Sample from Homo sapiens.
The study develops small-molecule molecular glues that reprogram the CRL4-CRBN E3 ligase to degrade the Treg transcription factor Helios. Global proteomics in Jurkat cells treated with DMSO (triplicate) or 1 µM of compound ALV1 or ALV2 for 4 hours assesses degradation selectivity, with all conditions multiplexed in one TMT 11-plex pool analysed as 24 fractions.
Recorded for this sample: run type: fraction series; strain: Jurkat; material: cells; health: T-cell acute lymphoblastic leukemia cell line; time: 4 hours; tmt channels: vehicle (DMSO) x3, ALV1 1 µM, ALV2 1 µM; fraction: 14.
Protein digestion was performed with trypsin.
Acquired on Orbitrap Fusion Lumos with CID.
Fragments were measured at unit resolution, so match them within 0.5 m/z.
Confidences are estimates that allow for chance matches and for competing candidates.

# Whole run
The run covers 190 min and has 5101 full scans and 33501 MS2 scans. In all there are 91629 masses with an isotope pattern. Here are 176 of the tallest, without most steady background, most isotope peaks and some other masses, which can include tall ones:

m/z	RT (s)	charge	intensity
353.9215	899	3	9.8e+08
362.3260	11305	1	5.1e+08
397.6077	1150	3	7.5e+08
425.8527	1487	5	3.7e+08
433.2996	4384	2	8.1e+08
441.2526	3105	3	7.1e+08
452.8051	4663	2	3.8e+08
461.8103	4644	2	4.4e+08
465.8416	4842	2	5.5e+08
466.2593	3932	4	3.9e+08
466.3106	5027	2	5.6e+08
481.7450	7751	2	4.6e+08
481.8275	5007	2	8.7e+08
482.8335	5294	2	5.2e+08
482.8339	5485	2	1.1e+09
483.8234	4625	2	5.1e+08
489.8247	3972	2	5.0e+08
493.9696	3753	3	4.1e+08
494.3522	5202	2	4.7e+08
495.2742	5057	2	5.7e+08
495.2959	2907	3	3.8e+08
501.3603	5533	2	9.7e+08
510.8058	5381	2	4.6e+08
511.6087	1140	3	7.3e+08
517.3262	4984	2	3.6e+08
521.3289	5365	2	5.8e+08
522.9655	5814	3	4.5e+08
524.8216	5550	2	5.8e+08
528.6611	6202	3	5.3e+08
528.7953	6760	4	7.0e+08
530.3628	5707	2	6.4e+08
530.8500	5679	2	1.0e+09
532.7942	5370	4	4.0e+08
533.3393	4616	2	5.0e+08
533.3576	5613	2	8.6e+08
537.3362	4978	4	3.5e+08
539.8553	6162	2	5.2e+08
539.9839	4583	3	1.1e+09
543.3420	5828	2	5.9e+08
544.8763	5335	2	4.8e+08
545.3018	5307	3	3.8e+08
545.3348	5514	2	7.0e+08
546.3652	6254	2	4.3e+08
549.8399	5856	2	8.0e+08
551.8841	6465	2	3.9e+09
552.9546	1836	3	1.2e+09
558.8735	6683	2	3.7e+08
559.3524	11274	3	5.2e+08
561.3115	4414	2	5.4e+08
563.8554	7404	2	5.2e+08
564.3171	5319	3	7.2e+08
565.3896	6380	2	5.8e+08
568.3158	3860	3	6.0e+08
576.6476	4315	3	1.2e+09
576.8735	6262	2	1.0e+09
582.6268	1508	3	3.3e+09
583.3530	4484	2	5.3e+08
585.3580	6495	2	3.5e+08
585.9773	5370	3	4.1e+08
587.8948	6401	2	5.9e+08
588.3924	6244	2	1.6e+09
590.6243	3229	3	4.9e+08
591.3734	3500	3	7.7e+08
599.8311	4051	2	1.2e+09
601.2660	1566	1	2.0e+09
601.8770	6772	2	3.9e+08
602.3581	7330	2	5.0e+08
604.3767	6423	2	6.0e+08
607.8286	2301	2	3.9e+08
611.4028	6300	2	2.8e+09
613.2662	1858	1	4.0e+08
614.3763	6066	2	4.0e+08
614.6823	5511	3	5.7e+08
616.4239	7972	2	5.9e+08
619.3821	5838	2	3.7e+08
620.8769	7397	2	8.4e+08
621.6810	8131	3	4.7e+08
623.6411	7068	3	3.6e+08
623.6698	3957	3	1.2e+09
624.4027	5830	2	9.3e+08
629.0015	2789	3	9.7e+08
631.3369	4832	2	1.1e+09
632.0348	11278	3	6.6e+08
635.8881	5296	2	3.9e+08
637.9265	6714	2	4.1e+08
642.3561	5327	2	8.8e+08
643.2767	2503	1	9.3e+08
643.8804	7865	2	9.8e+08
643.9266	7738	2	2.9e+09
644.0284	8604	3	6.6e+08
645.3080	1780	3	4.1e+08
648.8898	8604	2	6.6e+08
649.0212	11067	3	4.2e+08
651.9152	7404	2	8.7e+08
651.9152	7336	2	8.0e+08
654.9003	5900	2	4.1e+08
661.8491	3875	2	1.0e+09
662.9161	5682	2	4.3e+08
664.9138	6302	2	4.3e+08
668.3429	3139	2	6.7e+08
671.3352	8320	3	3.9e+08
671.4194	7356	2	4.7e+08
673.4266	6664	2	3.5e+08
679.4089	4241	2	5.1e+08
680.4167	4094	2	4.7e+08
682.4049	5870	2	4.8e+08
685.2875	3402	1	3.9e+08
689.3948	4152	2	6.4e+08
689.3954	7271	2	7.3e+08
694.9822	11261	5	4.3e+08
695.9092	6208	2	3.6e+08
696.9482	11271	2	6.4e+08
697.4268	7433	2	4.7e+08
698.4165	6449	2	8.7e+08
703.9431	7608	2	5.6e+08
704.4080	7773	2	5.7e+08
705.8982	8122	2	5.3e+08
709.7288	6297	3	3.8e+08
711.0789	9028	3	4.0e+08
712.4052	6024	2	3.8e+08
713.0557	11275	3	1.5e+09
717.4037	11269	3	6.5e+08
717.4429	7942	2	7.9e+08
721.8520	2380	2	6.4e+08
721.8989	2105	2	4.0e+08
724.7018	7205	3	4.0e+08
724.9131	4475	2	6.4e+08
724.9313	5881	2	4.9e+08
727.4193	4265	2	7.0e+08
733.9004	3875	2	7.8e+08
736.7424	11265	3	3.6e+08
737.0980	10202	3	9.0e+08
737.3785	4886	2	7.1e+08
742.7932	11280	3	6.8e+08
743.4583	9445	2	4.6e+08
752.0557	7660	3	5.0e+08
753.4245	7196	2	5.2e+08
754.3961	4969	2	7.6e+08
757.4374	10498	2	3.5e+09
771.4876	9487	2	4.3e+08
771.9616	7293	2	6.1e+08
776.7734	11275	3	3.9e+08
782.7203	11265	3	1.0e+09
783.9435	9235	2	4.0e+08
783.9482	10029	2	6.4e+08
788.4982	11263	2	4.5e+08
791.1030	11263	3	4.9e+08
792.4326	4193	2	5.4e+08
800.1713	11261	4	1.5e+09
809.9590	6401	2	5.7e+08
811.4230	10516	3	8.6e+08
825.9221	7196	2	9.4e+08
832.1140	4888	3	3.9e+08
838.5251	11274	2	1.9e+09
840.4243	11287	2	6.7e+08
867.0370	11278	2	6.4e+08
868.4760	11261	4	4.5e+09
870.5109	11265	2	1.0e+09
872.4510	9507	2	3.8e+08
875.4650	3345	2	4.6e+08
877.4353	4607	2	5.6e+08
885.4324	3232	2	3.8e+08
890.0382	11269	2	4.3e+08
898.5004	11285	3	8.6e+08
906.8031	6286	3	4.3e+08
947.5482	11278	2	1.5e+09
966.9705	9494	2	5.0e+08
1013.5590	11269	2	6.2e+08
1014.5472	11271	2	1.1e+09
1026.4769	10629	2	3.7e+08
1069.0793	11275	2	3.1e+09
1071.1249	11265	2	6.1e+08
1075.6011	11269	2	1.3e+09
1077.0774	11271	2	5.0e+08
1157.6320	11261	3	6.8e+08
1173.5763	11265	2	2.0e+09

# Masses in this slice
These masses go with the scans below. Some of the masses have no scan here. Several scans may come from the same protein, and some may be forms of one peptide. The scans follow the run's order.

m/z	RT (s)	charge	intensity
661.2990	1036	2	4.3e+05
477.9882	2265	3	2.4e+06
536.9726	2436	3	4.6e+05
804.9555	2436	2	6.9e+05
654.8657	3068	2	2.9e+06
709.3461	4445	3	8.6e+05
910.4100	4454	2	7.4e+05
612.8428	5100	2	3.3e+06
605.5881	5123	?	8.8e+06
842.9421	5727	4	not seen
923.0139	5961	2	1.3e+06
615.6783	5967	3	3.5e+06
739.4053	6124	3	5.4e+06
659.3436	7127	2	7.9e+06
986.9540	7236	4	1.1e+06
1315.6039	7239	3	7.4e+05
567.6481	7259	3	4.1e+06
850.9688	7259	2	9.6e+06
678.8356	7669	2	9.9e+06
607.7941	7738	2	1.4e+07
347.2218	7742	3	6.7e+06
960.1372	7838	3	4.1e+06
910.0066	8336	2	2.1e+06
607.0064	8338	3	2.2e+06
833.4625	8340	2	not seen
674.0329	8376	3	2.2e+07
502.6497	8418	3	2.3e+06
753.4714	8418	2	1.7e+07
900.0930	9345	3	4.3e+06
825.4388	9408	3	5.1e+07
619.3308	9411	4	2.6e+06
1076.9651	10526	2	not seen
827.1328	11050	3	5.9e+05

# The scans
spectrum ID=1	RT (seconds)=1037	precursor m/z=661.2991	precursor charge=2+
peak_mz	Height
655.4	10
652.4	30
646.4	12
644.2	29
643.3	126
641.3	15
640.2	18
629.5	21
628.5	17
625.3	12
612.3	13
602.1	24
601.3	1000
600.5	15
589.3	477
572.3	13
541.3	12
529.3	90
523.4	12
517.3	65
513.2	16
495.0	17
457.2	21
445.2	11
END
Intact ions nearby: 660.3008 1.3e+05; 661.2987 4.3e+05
Rank 1: not identified

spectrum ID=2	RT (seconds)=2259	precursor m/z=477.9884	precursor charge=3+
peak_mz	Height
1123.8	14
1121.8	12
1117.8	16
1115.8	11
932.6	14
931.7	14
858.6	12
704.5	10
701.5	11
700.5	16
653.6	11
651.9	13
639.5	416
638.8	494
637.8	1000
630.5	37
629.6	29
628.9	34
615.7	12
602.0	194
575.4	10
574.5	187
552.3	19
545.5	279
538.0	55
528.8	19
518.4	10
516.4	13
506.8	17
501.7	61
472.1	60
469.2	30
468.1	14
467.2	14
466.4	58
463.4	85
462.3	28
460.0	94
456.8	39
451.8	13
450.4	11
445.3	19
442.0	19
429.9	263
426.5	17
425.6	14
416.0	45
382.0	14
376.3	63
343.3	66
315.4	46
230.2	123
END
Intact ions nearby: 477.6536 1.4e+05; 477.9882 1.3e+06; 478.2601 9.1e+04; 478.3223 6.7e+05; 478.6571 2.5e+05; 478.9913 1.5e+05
Rank 1: (tmt)-ISAK(tmt)PTK(tmt) 0.70 or (tmt)-IGTK(tmt)TPK(tmt) 0.25
From: Regulator of G-protein signaling 14 (RGS14, O43566), if the peptide is right
Marked peaks, assuming the first:
230.2,y2-H2O^2
315.4,a1
343.3,b1
376.3,y1
429.9,b4^2
466.4,y4^2
472.1,precursor-H2O^3
501.7,y5^2
545.5,y6^2
574.5,y3
575.4,y3 isotope
858.6,b4
931.7,y4

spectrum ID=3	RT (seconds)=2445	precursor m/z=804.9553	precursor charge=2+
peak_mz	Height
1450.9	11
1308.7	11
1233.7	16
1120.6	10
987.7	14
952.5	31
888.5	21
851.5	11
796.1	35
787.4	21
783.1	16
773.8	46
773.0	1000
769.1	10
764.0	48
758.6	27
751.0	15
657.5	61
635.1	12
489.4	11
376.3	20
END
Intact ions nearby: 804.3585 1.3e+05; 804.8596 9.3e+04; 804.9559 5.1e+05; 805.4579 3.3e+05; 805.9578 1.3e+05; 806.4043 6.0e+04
Rank 1: (tmt)-ASSM(ox)TQTPALK(tmt) 0.90
From: Phospholipase DDHD1 (DDHD1, Q8NEL9)
Marked peaks:
376.3,y1
489.4,y2
657.5,y4
758.6,y5
796.1,precursor-H2O^2
851.5,b6
952.5,b7
987.7,y7
1120.6,b9
1233.7,b10

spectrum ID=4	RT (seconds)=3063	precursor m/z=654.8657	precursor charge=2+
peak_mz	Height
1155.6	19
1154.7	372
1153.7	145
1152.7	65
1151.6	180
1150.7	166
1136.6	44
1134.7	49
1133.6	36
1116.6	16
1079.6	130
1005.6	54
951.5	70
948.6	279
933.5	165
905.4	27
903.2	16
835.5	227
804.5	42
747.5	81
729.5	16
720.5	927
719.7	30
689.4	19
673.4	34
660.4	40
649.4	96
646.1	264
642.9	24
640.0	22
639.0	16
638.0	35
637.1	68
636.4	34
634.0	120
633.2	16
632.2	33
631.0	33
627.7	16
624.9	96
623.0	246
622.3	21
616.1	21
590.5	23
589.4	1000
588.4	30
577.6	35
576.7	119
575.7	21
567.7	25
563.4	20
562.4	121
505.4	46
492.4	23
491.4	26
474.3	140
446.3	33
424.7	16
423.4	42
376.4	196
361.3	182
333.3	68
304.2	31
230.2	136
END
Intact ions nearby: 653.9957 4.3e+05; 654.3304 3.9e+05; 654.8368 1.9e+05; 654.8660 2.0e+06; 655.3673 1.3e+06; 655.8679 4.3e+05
Rank 1: (tmt)-MLDASGEK(tmt) 0.99
From: DNA-binding protein Ikaros (IKZF1, Q13422)
Marked peaks:
333.3,a1
361.3,b1
376.4,y1
446.3,a2
474.3,b2
505.4,y2
562.4,y3
563.4,y3 isotope
589.4,b3
590.5,b3 isotope
646.1,precursor-H2O^2
649.4,y4
660.4,b4
720.5,y5
729.5,b5-H2O
747.5,b5
804.5,b6
835.5,y6
933.5,b7
948.6,y7

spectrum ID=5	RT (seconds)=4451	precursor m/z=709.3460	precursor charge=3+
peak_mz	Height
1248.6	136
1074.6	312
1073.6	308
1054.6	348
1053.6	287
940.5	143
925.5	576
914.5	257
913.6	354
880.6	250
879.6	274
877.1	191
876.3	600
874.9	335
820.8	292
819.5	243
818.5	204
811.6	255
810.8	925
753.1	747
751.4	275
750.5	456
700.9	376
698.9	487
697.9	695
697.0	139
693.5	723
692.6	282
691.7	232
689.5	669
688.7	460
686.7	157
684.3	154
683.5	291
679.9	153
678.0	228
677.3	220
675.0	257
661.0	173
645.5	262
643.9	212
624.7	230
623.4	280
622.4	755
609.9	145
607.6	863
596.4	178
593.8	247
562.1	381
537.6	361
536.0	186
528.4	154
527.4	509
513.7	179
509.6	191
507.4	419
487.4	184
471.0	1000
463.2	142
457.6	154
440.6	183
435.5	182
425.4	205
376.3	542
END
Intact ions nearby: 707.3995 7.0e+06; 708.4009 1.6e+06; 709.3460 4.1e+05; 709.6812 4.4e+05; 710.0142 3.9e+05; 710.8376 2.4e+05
Rank 1: (tmt)-HNDIC(cam)AIC(cam)YQDMK(tmt) 0.99
From: RING finger protein 145 (RNF145, Q96MT1)
Marked peaks:
376.3,y1
435.5,b5^2
463.2,b2-H2O
471.0,b6^2
507.4,y2
527.4,b7^2
537.6,y6^2
593.8,y7^2
596.4,b3
607.6,b8^2
622.4,y3
623.4,y3 isotope
679.9,b9-H2O^2
688.7,b9^2
750.5,y4
751.4,y4 isotope
753.1,b10^2
810.8,b11^2
876.3,b12^2
913.6,y5
914.5,y5 isotope
940.5,b6
1053.6,b7
1073.6,y6

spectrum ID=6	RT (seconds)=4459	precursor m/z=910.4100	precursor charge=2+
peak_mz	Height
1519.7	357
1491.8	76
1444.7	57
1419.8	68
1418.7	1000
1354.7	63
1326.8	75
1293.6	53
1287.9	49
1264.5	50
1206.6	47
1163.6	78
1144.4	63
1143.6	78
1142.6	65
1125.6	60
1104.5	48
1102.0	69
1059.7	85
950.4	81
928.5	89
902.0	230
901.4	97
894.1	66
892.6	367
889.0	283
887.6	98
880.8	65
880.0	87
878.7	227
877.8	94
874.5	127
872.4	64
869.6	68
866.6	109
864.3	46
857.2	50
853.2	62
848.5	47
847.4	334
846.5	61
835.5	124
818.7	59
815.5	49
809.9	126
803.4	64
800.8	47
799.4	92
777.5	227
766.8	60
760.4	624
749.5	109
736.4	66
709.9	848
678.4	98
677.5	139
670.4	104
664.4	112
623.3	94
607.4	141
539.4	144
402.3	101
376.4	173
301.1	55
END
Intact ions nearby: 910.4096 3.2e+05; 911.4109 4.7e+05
Rank 1: NSVTPDM(ox)MEEMYK(tmt) 0.80 or NSVTPDMM(ox)EEMYK(tmt) 0.20
From: Large ribosomal subunit protein uL18 (RPL5, P46777)
Marked peaks, assuming the first:
301.1,b3
376.4,y1
402.3,b4
539.4,y2
670.4,y3
709.9,y9^2
760.4,y10^2
799.4,y4
809.9,y11^2
874.5,b8-H2O
892.6,b8
901.4,precursor-H2O^2
928.5,y5
1059.7,y6
1206.6,y7
1264.5,b11-NH3
1418.7,y9
1419.8,y9 isotope
1444.7,b12
1519.7,y10

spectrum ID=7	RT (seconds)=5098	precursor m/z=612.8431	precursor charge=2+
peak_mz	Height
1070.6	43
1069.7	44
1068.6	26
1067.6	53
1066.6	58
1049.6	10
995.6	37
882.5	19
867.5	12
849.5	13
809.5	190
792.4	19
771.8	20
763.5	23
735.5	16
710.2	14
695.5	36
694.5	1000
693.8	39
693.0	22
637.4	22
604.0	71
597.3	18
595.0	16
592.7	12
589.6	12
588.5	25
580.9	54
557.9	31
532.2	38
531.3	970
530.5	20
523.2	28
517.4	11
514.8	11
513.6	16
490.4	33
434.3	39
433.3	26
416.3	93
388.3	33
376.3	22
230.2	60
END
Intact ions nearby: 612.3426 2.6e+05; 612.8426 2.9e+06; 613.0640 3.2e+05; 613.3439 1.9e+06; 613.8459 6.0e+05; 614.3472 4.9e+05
Rank 1: (tmt)-WN(deam)GFGGK(tmt) 0.99
From: Oxidized purine nucleoside triphosphate hydrolase (NUDT1, P36639)
Marked peaks:
376.3,y1
388.3,a1
416.3,b1
433.3,y2
490.4,y3
531.3,b2
532.2,b2 isotope
604.0,precursor-H2O^2
637.4,y4
694.5,y5
695.5,y5 isotope
809.5,y6

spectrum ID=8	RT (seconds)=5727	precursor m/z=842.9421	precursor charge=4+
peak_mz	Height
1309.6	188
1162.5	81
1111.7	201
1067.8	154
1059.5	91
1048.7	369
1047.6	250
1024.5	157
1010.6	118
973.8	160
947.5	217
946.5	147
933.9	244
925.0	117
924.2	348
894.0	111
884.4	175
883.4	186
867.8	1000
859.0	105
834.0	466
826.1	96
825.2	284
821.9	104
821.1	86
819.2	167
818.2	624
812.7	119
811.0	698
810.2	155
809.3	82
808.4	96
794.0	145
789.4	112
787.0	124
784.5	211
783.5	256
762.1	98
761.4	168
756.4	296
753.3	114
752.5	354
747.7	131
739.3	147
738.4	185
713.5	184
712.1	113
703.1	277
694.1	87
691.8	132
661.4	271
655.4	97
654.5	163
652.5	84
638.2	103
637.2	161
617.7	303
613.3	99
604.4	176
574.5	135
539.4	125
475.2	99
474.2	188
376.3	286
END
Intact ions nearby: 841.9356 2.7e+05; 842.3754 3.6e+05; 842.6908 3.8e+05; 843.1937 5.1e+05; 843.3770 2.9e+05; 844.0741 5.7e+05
Rank 1: (tmt)-SNQPSPAVHSSTVIPTGAYGQVAHSMASK(tmt) with an M+1 precursor 0.80 or (tmt)-SNQPSPAVHSSTVIPTGAYGQ(deam)VAHSMASK(tmt) 0.10
From: Protein TANC2 (TANC2, Q9HCD6)
Marked peaks, assuming the first:
376.3,y1
574.5,b9^2
617.7,b10^2
661.4,b11^2
712.1,b12^2 or y19^3
752.5,y5
761.4,b13^2
787.0,y21^3
818.2,b14^2
867.8,y15^2
924.2,y16^2
973.8,y17^2
1010.6,b8
1024.5,y18^2
1059.5,y8
1067.8,y19^2

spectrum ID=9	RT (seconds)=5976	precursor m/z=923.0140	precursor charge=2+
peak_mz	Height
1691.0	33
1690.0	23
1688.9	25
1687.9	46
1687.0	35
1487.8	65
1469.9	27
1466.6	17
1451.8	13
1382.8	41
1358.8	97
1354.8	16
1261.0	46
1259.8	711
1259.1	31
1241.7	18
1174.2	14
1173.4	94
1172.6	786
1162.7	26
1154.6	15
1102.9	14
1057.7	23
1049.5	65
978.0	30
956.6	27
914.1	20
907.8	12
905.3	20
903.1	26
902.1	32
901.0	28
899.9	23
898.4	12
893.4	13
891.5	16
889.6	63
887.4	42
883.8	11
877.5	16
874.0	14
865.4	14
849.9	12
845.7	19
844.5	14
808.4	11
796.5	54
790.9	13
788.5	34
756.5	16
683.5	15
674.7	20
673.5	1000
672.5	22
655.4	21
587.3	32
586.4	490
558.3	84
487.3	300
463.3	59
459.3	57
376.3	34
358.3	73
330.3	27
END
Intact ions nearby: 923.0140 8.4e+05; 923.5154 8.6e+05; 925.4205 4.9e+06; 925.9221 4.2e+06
Rank 1: (tmt)-QEVPIC(cam)TDPISK(tmt) 0.99
From: Constitutive coactivator of peroxisome proliferator-activated receptor gamma (FAM120B, Q96EK7)
Marked peaks:
330.3,a1
358.3,b1
376.3,y1
459.3,a2
463.3,y2
487.3,b2
558.3,a3
586.4,b3
587.3,b3 isotope
673.5,y4
674.7,y4 isotope
683.5,b4
788.5,y5
796.5,b5
889.6,y6
914.1,precursor-H2O^2
956.6,b6
1049.5,y7
1057.7,b7
1154.6,b8-H2O
1162.7,y8
1172.6,b8
1173.4,b8 isotope
1259.8,y9
1261.0,y9 isotope
1358.8,y10
1382.8,b10
1451.8,b11-H2O
1487.8,y11

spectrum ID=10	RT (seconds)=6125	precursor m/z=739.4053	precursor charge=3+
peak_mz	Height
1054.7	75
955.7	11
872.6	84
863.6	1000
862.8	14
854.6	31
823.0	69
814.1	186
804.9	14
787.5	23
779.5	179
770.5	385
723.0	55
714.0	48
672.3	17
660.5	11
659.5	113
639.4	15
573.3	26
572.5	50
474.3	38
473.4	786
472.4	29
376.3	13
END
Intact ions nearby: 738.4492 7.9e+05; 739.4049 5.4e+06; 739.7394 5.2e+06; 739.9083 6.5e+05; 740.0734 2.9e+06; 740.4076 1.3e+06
Rank 1: (tmt)-VEQNSPAVC(cam)ETISVPK(tmt) 0.90
From: Retroelement silencing factor 1 (RESF1, Q9HCM1)
Marked peaks:
376.3,y1
473.4,y2
474.3,y2 isotope
572.5,y3
659.5,y4
660.5,y4 isotope
714.0,b11-H2O^2
723.0,b11^2
770.5,b12-H2O^2 or b5-NH3
779.5,b12^2
787.5,b5
814.1,b13-H2O^2
823.0,b13^2
863.6,b14-H2O^2
872.6,b14^2
1054.7,b8

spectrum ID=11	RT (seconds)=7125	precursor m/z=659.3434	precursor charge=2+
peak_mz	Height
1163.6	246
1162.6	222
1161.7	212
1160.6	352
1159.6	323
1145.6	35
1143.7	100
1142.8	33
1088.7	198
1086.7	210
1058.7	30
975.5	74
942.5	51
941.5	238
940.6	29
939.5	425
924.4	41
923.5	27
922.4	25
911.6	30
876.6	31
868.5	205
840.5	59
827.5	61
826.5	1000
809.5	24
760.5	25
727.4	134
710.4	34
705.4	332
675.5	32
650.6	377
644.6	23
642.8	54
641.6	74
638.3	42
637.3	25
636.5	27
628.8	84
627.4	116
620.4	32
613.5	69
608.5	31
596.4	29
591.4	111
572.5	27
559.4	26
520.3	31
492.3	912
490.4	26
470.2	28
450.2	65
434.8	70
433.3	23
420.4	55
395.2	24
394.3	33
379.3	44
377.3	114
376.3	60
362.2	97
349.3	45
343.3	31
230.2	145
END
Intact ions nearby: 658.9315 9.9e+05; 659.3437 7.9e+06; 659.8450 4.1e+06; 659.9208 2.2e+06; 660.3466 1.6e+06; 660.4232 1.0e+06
Rank 1: (tmt)-FDVNYAFGR 0.99
From: E3 ubiquitin-protein ligase HACE1 (HACE1, Q8IYU2)
Marked peaks:
349.3,a1
362.2,y3-NH3
377.3,b1
379.3,y3
433.3,y4-NH3
450.2,y4
492.3,b2
591.4,b3
596.4,y5-NH3
613.5,y5
650.6,precursor-H2O^2
705.4,b4
710.4,y6-NH3
727.4,y6
809.5,y7-NH3
826.5,y7
827.5,y7 isotope
840.5,a5
868.5,b5
911.6,a6
922.4,b6-NH3
923.5,y8-H2O
924.4,y8-NH3
939.5,b6
940.6,b6 isotope
941.5,y8
942.5,y8 isotope
1086.7,b7
1143.7,b8

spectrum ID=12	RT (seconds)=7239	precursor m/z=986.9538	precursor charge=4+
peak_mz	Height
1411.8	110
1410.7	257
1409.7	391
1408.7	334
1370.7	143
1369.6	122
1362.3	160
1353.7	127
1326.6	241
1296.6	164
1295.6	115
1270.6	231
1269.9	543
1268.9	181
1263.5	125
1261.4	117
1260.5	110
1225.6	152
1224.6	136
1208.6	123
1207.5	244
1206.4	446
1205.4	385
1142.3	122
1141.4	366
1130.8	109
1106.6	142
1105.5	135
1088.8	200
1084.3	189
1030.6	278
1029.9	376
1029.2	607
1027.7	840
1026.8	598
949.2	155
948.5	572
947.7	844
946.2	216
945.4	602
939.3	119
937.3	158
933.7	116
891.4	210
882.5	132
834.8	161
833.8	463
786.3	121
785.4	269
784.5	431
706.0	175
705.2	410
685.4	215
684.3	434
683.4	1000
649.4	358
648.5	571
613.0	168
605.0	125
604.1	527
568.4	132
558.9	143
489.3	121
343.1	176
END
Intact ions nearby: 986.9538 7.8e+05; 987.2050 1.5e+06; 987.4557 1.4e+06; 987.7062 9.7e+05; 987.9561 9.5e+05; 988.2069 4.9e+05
Rank 1: (tmt)-STANDTC(cam)SSAAIQEDIYPQEIDASSNYTPQDPAR 0.90
From: Retroelement silencing factor 1 (RESF1, Q9HCM1)
Marked peaks:
343.1,y3
489.3,b3
683.4,y6
684.3,y6 isotope
784.5,y7
785.4,y7 isotope
945.4,y17^2
947.7,y8 or b16^2
1026.8,y18^2
1029.2,b17^2
1141.4,b19^2
1205.4,y21^2
1206.4,b20^2
1224.6,b10
1295.6,b11
1408.7,b12

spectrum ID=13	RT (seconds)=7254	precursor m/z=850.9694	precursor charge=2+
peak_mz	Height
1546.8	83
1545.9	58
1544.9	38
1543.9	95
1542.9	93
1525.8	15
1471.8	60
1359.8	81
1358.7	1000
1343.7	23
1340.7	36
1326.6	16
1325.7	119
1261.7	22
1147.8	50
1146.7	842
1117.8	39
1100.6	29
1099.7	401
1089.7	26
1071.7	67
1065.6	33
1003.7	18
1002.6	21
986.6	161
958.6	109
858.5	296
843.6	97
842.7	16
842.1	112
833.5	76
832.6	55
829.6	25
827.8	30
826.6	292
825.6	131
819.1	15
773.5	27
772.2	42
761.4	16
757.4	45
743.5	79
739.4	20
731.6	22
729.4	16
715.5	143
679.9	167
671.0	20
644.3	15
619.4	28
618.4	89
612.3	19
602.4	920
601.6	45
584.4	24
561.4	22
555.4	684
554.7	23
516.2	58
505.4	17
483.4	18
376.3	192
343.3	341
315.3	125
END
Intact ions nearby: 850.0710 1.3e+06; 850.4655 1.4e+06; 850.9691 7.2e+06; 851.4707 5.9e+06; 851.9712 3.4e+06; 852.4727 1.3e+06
Rank 1: (tmt)-LPDGMDQLPEK(tmt) 0.99
From: MORC family CW-type zinc finger protein 3 (MORC3, Q14149)
Marked peaks:
315.3,a1
343.3,b1
376.3,y1
505.4,y2
555.4,b3
602.4,y3
671.0,y10-H2O^2
679.9,y10^2
715.5,y4
743.5,b5
825.6,y5-H2O
826.6,y5-NH3
827.8,y5-NH3 isotope
842.1,precursor-H2O^2
843.6,y5
858.5,b6
958.6,y6
986.6,b7
1089.7,y7
1099.7,b8
1100.6,b8 isotope
1146.7,y8
1147.8,y8 isotope
1261.7,y9
1325.7,b10
1326.6,b10 isotope
1340.7,y10-H2O
1358.7,y10
1359.8,y10 isotope

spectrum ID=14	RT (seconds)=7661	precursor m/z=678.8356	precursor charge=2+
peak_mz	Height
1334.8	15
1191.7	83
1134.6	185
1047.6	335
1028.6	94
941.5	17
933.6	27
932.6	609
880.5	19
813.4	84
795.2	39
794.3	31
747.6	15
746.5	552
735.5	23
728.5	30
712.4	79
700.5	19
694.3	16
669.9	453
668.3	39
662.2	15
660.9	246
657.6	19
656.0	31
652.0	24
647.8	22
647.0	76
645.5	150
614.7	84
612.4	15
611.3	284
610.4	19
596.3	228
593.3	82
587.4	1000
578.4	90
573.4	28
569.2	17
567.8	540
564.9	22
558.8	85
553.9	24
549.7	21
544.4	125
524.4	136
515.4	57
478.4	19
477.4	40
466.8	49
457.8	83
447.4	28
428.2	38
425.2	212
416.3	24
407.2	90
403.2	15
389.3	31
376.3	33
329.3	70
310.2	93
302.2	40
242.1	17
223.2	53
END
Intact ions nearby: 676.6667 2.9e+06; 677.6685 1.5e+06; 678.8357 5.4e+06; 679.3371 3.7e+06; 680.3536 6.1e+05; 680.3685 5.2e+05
Rank 1: (tmt)-VSQTTWDSGF 0.99
From: Coronin-1A (CORO1A, P31146)
Marked peaks:
223.2,y2
310.2,y3
329.3,b1
407.2,y4-H2O
416.3,b2
425.2,y4
544.4,b3
593.3,y5-H2O
611.3,y5
612.4,y5 isotope
645.5,b4
669.9,precursor-H2O^2
694.3,y6-H2O
712.4,y6
728.5,b5-H2O
746.5,b5
747.6,b5 isotope
813.4,y7
932.6,b6
933.6,b6 isotope
1028.6,y9
1047.6,b7
1134.6,b8
1191.7,b9

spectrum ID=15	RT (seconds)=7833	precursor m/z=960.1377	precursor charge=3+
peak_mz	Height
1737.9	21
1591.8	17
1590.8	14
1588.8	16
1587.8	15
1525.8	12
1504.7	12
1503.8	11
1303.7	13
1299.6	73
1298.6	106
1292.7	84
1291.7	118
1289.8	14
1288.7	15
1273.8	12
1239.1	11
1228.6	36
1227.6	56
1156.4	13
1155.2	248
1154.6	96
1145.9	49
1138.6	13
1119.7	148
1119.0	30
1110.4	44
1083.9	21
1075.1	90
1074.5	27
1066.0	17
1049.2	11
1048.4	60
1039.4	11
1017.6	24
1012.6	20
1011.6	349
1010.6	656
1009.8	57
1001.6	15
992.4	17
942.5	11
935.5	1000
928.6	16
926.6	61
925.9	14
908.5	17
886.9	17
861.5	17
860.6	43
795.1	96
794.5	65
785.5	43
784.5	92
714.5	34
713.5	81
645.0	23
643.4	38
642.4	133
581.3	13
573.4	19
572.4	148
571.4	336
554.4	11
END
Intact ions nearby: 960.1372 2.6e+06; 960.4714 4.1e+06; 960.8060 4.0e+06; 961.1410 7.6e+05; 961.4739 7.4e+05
Rank 1: (tmt)-NLDPDPEPPSPDSPTETFAAPAEVR 0.90
From: Spindlin interactor and repressor of chromatin-binding protein (SPINDOC, Q9BUA3)
Marked peaks:
571.4,y5
642.4,y6
643.4,y6 isotope
645.0,y12^2
713.5,y7
714.5,y7 isotope
784.5,b5
794.5,y15^2
860.6,y8
861.5,y8 isotope
1010.6,b7
1011.6,b7 isotope
1048.4,y20^2
1083.9,b18^2
1119.0,b19^2
1288.7,y12
1289.8,y12 isotope
1291.7,b10
1292.7,b10 isotope
1503.8,b12
1504.7,b12 isotope

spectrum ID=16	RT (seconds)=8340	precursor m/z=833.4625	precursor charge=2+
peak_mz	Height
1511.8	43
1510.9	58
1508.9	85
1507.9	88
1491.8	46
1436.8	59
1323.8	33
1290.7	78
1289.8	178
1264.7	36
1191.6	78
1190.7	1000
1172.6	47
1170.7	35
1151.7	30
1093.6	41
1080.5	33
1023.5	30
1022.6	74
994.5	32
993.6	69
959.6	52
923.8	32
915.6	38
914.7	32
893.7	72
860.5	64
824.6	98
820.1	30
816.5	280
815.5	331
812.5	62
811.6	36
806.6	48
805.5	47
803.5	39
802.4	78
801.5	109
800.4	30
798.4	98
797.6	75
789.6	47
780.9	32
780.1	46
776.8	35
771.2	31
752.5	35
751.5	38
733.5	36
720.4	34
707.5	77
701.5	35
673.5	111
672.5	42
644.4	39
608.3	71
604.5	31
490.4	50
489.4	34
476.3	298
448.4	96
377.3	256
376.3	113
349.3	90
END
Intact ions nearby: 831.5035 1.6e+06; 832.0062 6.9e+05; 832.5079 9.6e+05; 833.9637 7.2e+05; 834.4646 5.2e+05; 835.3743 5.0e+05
Rank 1: (tmt)-FVPAGYESALQVR 0.99
From: Serine/threonine-protein kinase ATR (ATR, Q13535)
Marked peaks:
349.3,a1
377.3,b1
448.4,a2
476.3,b2
644.4,b4
673.5,y6
701.5,b5
824.6,precursor-H2O^2
993.6,b7
994.5,b7 isotope
1022.6,y9
1023.5,y9 isotope
1080.5,b8
1093.6,y10
1151.7,b9
1172.6,y11-H2O
1190.7,y11
1191.6,y11 isotope
1264.7,b10
1289.8,y12
1290.7,y12 isotope
1491.8,b12

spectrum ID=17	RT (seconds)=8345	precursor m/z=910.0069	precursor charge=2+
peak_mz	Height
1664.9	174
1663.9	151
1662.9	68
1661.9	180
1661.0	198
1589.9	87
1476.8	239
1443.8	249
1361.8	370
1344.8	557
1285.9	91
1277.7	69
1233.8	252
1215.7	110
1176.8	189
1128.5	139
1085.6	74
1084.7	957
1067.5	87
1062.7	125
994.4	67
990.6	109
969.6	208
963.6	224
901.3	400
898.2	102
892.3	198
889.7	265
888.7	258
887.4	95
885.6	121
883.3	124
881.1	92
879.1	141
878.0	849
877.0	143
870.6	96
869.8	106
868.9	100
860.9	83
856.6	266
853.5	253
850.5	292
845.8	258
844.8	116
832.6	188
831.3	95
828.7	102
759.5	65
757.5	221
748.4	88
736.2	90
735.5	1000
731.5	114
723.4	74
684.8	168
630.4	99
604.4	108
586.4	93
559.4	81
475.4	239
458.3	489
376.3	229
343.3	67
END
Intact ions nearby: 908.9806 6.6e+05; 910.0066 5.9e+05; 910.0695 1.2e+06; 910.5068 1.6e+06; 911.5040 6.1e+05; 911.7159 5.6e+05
Rank 1: (tmt)-LDQGNVLDMEVK(tmt) 0.99
From: Retroelement silencing factor 1 (RESF1, Q9HCM1)
Marked peaks:
343.3,b1
376.3,y1
458.3,b2
475.4,y2
586.4,b3
604.4,y3
735.5,y4
757.5,b5
832.6,y5-H2O
850.5,y5
856.6,b6
901.3,precursor-H2O^2
963.6,y6
969.6,b7
1062.7,y7
1067.5,b8-NH3
1084.7,b8
1085.6,b8 isotope
1176.8,y8
1215.7,b9 or y9-H2O
1233.8,y9
1344.8,b10
1361.8,y10
1443.8,b11
1476.8,y11

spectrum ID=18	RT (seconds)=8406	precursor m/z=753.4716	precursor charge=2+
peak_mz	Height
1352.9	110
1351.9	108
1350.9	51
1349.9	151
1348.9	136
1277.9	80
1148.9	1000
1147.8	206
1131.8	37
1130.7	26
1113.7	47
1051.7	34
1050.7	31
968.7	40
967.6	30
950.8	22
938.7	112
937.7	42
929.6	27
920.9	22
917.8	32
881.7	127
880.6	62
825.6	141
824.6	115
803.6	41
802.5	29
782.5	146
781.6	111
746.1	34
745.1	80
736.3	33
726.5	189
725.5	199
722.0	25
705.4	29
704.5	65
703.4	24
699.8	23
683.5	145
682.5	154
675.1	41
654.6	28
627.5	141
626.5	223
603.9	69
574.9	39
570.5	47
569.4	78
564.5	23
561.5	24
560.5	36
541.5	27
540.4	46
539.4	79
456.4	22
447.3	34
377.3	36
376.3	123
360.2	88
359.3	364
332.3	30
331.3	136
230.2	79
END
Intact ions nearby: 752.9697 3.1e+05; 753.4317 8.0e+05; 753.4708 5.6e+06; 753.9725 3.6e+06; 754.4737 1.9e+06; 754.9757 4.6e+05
Rank 1: (tmt)-EPILVVSYK(tmt) 0.99
From: Pseudouridylate synthase RPUSD2 (RPUSD2, Q8IZ73)
Marked peaks:
331.3,a1
359.3,b1
360.2,b1 isotope
376.3,y1
377.3,y1 isotope
456.4,b2
539.4,y2
569.4,b3
626.5,y3
654.6,a4
682.5,b4
725.5,y4
781.6,b5
824.6,y5
880.6,b6
937.7,y6
967.6,b7
1050.7,y7
1130.7,b8
1147.8,y8

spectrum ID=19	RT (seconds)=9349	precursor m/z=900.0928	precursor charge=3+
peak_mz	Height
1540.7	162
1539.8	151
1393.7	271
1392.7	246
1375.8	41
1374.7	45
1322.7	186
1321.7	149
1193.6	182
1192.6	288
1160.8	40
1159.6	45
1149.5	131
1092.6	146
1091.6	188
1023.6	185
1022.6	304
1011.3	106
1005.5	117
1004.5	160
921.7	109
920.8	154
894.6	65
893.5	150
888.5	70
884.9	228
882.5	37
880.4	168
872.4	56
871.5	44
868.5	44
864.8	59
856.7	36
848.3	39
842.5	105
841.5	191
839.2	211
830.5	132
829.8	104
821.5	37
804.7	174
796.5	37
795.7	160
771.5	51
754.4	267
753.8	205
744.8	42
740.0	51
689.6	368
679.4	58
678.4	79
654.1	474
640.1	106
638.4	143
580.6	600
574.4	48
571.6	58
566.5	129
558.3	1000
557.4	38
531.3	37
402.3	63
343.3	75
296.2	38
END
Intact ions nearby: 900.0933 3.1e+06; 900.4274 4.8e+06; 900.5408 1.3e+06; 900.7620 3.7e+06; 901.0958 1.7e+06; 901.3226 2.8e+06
Rank 1: (tmt)-TGVSFGDEHFAETSYYFEGGLR 0.99
From: Pseudouridylate synthase RPUSD2 (RPUSD2, Q8IZ73)
Marked peaks:
402.3,y4
531.3,y5
557.4,b4-NH3
574.4,b4
580.6,b9^2
654.1,b10^2
678.4,y6
689.6,b11^2
753.8,b12^2
795.7,b13-H2O^2
804.7,b13^2
839.2,y14^2 or b14-H2O^2
841.5,y7
842.5,y7 isotope
848.3,b14^2
893.5,b7
894.6,b7 isotope
1004.5,y8
1005.5,y8 isotope
1011.3,b16^2
1022.6,b8
1023.6,b8 isotope
1091.6,y9
1092.6,y9 isotope
1159.6,b9
1160.8,b9 isotope
1192.6,y10
1193.6,y10 isotope
1321.7,y11
1374.7,y12-H2O
1375.8,y12-H2O isotope
1392.7,y12
1539.8,y13
1540.7,y13 isotope

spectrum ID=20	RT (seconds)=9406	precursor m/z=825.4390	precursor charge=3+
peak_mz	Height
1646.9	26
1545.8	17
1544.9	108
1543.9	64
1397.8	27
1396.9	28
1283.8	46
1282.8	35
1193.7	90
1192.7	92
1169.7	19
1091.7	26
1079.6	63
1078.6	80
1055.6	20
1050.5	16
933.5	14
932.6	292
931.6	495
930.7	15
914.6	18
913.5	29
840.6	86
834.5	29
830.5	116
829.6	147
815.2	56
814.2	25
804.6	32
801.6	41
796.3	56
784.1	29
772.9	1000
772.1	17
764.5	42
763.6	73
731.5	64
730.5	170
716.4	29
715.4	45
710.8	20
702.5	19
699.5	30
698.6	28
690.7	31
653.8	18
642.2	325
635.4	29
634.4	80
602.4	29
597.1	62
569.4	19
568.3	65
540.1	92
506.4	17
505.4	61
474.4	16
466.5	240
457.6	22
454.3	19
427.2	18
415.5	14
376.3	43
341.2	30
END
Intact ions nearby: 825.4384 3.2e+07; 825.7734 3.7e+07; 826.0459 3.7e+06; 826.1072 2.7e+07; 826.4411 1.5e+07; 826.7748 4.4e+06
Rank 1: (tmt)-MLQQVPENINFPAEEEK(tmt) 0.99
From: Isoleucine--tRNA ligase, cytoplasmic (IARS1, P41252)
Marked peaks:
376.3,y1
466.5,y6^2
474.4,b2
505.4,y2
506.4,y2 isotope
540.1,y7^2
597.1,y8^2
602.4,b3
634.4,y3
635.4,y3 isotope
642.2,b9^2
730.5,b4
731.5,b4 isotope
772.9,b11^2
801.6,a5
829.6,b5
834.5,y5
913.5,y6-H2O
914.6,y6-H2O isotope
931.6,y6
932.6,y6 isotope
1055.6,b7
1078.6,y7
1079.6,y7 isotope
1169.7,b8
1192.7,y8
1282.8,b9
1396.9,b10
1397.8,b10 isotope
1543.9,b11

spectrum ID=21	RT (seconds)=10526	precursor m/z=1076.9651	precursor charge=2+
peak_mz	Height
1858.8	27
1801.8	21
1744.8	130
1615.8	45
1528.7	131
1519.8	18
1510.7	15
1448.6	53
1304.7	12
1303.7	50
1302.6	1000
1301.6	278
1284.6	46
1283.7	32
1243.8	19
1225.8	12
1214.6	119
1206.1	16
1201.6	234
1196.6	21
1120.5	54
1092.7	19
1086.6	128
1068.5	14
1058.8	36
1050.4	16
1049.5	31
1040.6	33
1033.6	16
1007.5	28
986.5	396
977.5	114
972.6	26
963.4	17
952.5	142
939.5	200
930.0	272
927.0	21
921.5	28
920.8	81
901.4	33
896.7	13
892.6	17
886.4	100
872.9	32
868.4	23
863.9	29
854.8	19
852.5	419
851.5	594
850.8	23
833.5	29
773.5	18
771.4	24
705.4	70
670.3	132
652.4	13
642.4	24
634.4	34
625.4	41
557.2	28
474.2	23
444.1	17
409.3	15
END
Rank 1: (tmt)-DEC(cam)AFSFDTPESEGGLY 0.99
From: Ubiquitin carboxyl-terminal hydrolase 5 (USP5, P45974)
Marked peaks:
409.3,y4
474.2,b2
625.4,y6
634.4,b3
705.4,b4
833.5,y8-H2O
851.5,y8
921.5,b6-H2O
939.5,b6
952.5,y9
1049.5,y10-H2O
1050.4,y10-H2O isotope
1068.5,b7-H2O
1086.6,b7
1196.6,y11-H2O
1201.6,b8
1214.6,y11
1283.7,y12-H2O
1284.6,b9-H2O
1301.6,y12
1302.6,b9
1303.7,b9 isotope
1448.6,y13
1510.7,b11-H2O
1528.7,b11
1615.8,b12
1744.8,b13
1801.8,b14
1858.8,b15

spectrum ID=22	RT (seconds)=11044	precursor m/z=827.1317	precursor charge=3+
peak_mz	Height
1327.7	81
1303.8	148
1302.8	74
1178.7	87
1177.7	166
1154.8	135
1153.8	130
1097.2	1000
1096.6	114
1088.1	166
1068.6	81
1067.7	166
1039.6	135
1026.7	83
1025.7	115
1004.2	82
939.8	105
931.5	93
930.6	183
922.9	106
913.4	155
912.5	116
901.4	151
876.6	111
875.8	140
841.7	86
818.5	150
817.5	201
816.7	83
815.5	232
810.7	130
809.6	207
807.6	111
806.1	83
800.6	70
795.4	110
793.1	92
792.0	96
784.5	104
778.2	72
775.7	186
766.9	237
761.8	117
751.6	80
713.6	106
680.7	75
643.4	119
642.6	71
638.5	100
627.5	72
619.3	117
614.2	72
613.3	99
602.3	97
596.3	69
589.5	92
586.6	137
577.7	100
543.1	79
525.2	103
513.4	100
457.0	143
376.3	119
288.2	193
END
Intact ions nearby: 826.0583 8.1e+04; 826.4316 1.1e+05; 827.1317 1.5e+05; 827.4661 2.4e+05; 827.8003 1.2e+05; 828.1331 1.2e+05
Rank 1: (tmt)-VLATVQALQTASHLSQQADLR 0.99
From: Dolichyl-diphosphooligosaccharide--protein glycosyltransferase subunit 2 (RPN2, P04844)
Marked peaks:
288.2,y2
513.4,b3
596.3,b4-H2O
602.3,y5
613.3,y11^2
713.6,b5
775.7,b13^2 or y14-H2O^2
784.5,y14^2
800.6,y7-NH3
817.5,y7
841.7,b6
875.8,b15^2
912.5,b7 or y8-H2O
930.6,y8
931.5,y8 isotope
939.8,b16^2
1025.7,b8
1026.7,b8 isotope
1067.7,y9
1068.6,y9 isotope
1096.6,b19^2
1153.8,b9

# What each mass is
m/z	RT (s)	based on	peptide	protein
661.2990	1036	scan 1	unknown	-
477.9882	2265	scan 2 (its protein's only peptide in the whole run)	(tmt)-ISAK(tmt)PTK(tmt) (uncertain)	RGS14, if the peptide is right (rests on one peptide)
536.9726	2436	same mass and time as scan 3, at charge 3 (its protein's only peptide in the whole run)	(tmt)-ASSM(ox)TQTPALK(tmt)	DDHD1 (rests on one peptide)
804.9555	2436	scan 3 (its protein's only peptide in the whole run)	(tmt)-ASSM(ox)TQTPALK(tmt)	DDHD1 (rests on one peptide)
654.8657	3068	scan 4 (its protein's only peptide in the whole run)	(tmt)-MLDASGEK(tmt)	IKZF1 (rests on one peptide)
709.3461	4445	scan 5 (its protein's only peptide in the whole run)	(tmt)-HNDIC(cam)AIC(cam)YQDMK(tmt)	RNF145 (rests on one peptide)
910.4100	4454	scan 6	NSVTPDM(ox)MEEMYK(tmt) (site uncertain)	RPL5
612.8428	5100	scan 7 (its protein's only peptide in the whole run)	(tmt)-WN(deam)GFGGK(tmt)	NUDT1 (rests on one peptide)
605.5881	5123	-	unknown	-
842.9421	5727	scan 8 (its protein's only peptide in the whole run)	(tmt)-SNQPSPAVHSSTVIPTGAYGQVAHSMASK(tmt) with an M+1 precursor (uncertain)	TANC2 (rests on one peptide)
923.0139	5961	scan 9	(tmt)-QEVPIC(cam)TDPISK(tmt)	FAM120B
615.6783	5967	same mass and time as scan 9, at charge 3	(tmt)-QEVPIC(cam)TDPISK(tmt)	FAM120B
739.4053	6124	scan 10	(tmt)-VEQNSPAVC(cam)ETISVPK(tmt)	RESF1
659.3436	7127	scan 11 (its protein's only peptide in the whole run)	(tmt)-FDVNYAFGR	HACE1 (rests on one peptide)
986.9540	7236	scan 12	(tmt)-STANDTC(cam)SSAAIQEDIYPQEIDASSNYTPQDPAR	RESF1
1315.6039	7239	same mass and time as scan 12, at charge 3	(tmt)-STANDTC(cam)SSAAIQEDIYPQEIDASSNYTPQDPAR	RESF1
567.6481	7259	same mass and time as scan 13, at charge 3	(tmt)-LPDGMDQLPEK(tmt)	MORC3
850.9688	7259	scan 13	(tmt)-LPDGMDQLPEK(tmt)	MORC3
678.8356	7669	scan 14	(tmt)-VSQTTWDSGF	CORO1A
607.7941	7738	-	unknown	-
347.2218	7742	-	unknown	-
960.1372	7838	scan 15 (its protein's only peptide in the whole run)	(tmt)-NLDPDPEPPSPDSPTETFAAPAEVR	SPINDOC (rests on one peptide)
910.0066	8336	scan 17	(tmt)-LDQGNVLDMEVK(tmt)	RESF1
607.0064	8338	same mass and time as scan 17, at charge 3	(tmt)-LDQGNVLDMEVK(tmt)	RESF1
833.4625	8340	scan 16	(tmt)-FVPAGYESALQVR	ATR
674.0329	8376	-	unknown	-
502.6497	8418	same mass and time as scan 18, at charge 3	(tmt)-EPILVVSYK(tmt)	RPUSD2
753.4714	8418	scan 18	(tmt)-EPILVVSYK(tmt)	RPUSD2
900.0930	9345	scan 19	(tmt)-TGVSFGDEHFAETSYYFEGGLR	RPUSD2
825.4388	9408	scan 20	(tmt)-MLQQVPENINFPAEEEK(tmt)	IARS1
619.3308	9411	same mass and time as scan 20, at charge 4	(tmt)-MLQQVPENINFPAEEEK(tmt)	IARS1
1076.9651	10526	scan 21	(tmt)-DEC(cam)AFSFDTPESEGGLY	USP5
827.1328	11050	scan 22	(tmt)-VLATVQALQTASHLSQQADLR	RPN2

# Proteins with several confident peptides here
- Scans 10, 12 and 17: 3 peptides of Retroelement silencing factor 1 (RESF1, Q9HCM1). These scans cover residues 551-566, 1005-1038 and 1377-1388 of its 1747 residues.
- Scans 18 and 19: 2 peptides of Pseudouridylate synthase RPUSD2 (RPUSD2, Q8IZ73). These scans cover residues 119-140 and 323-331 of its 545 residues.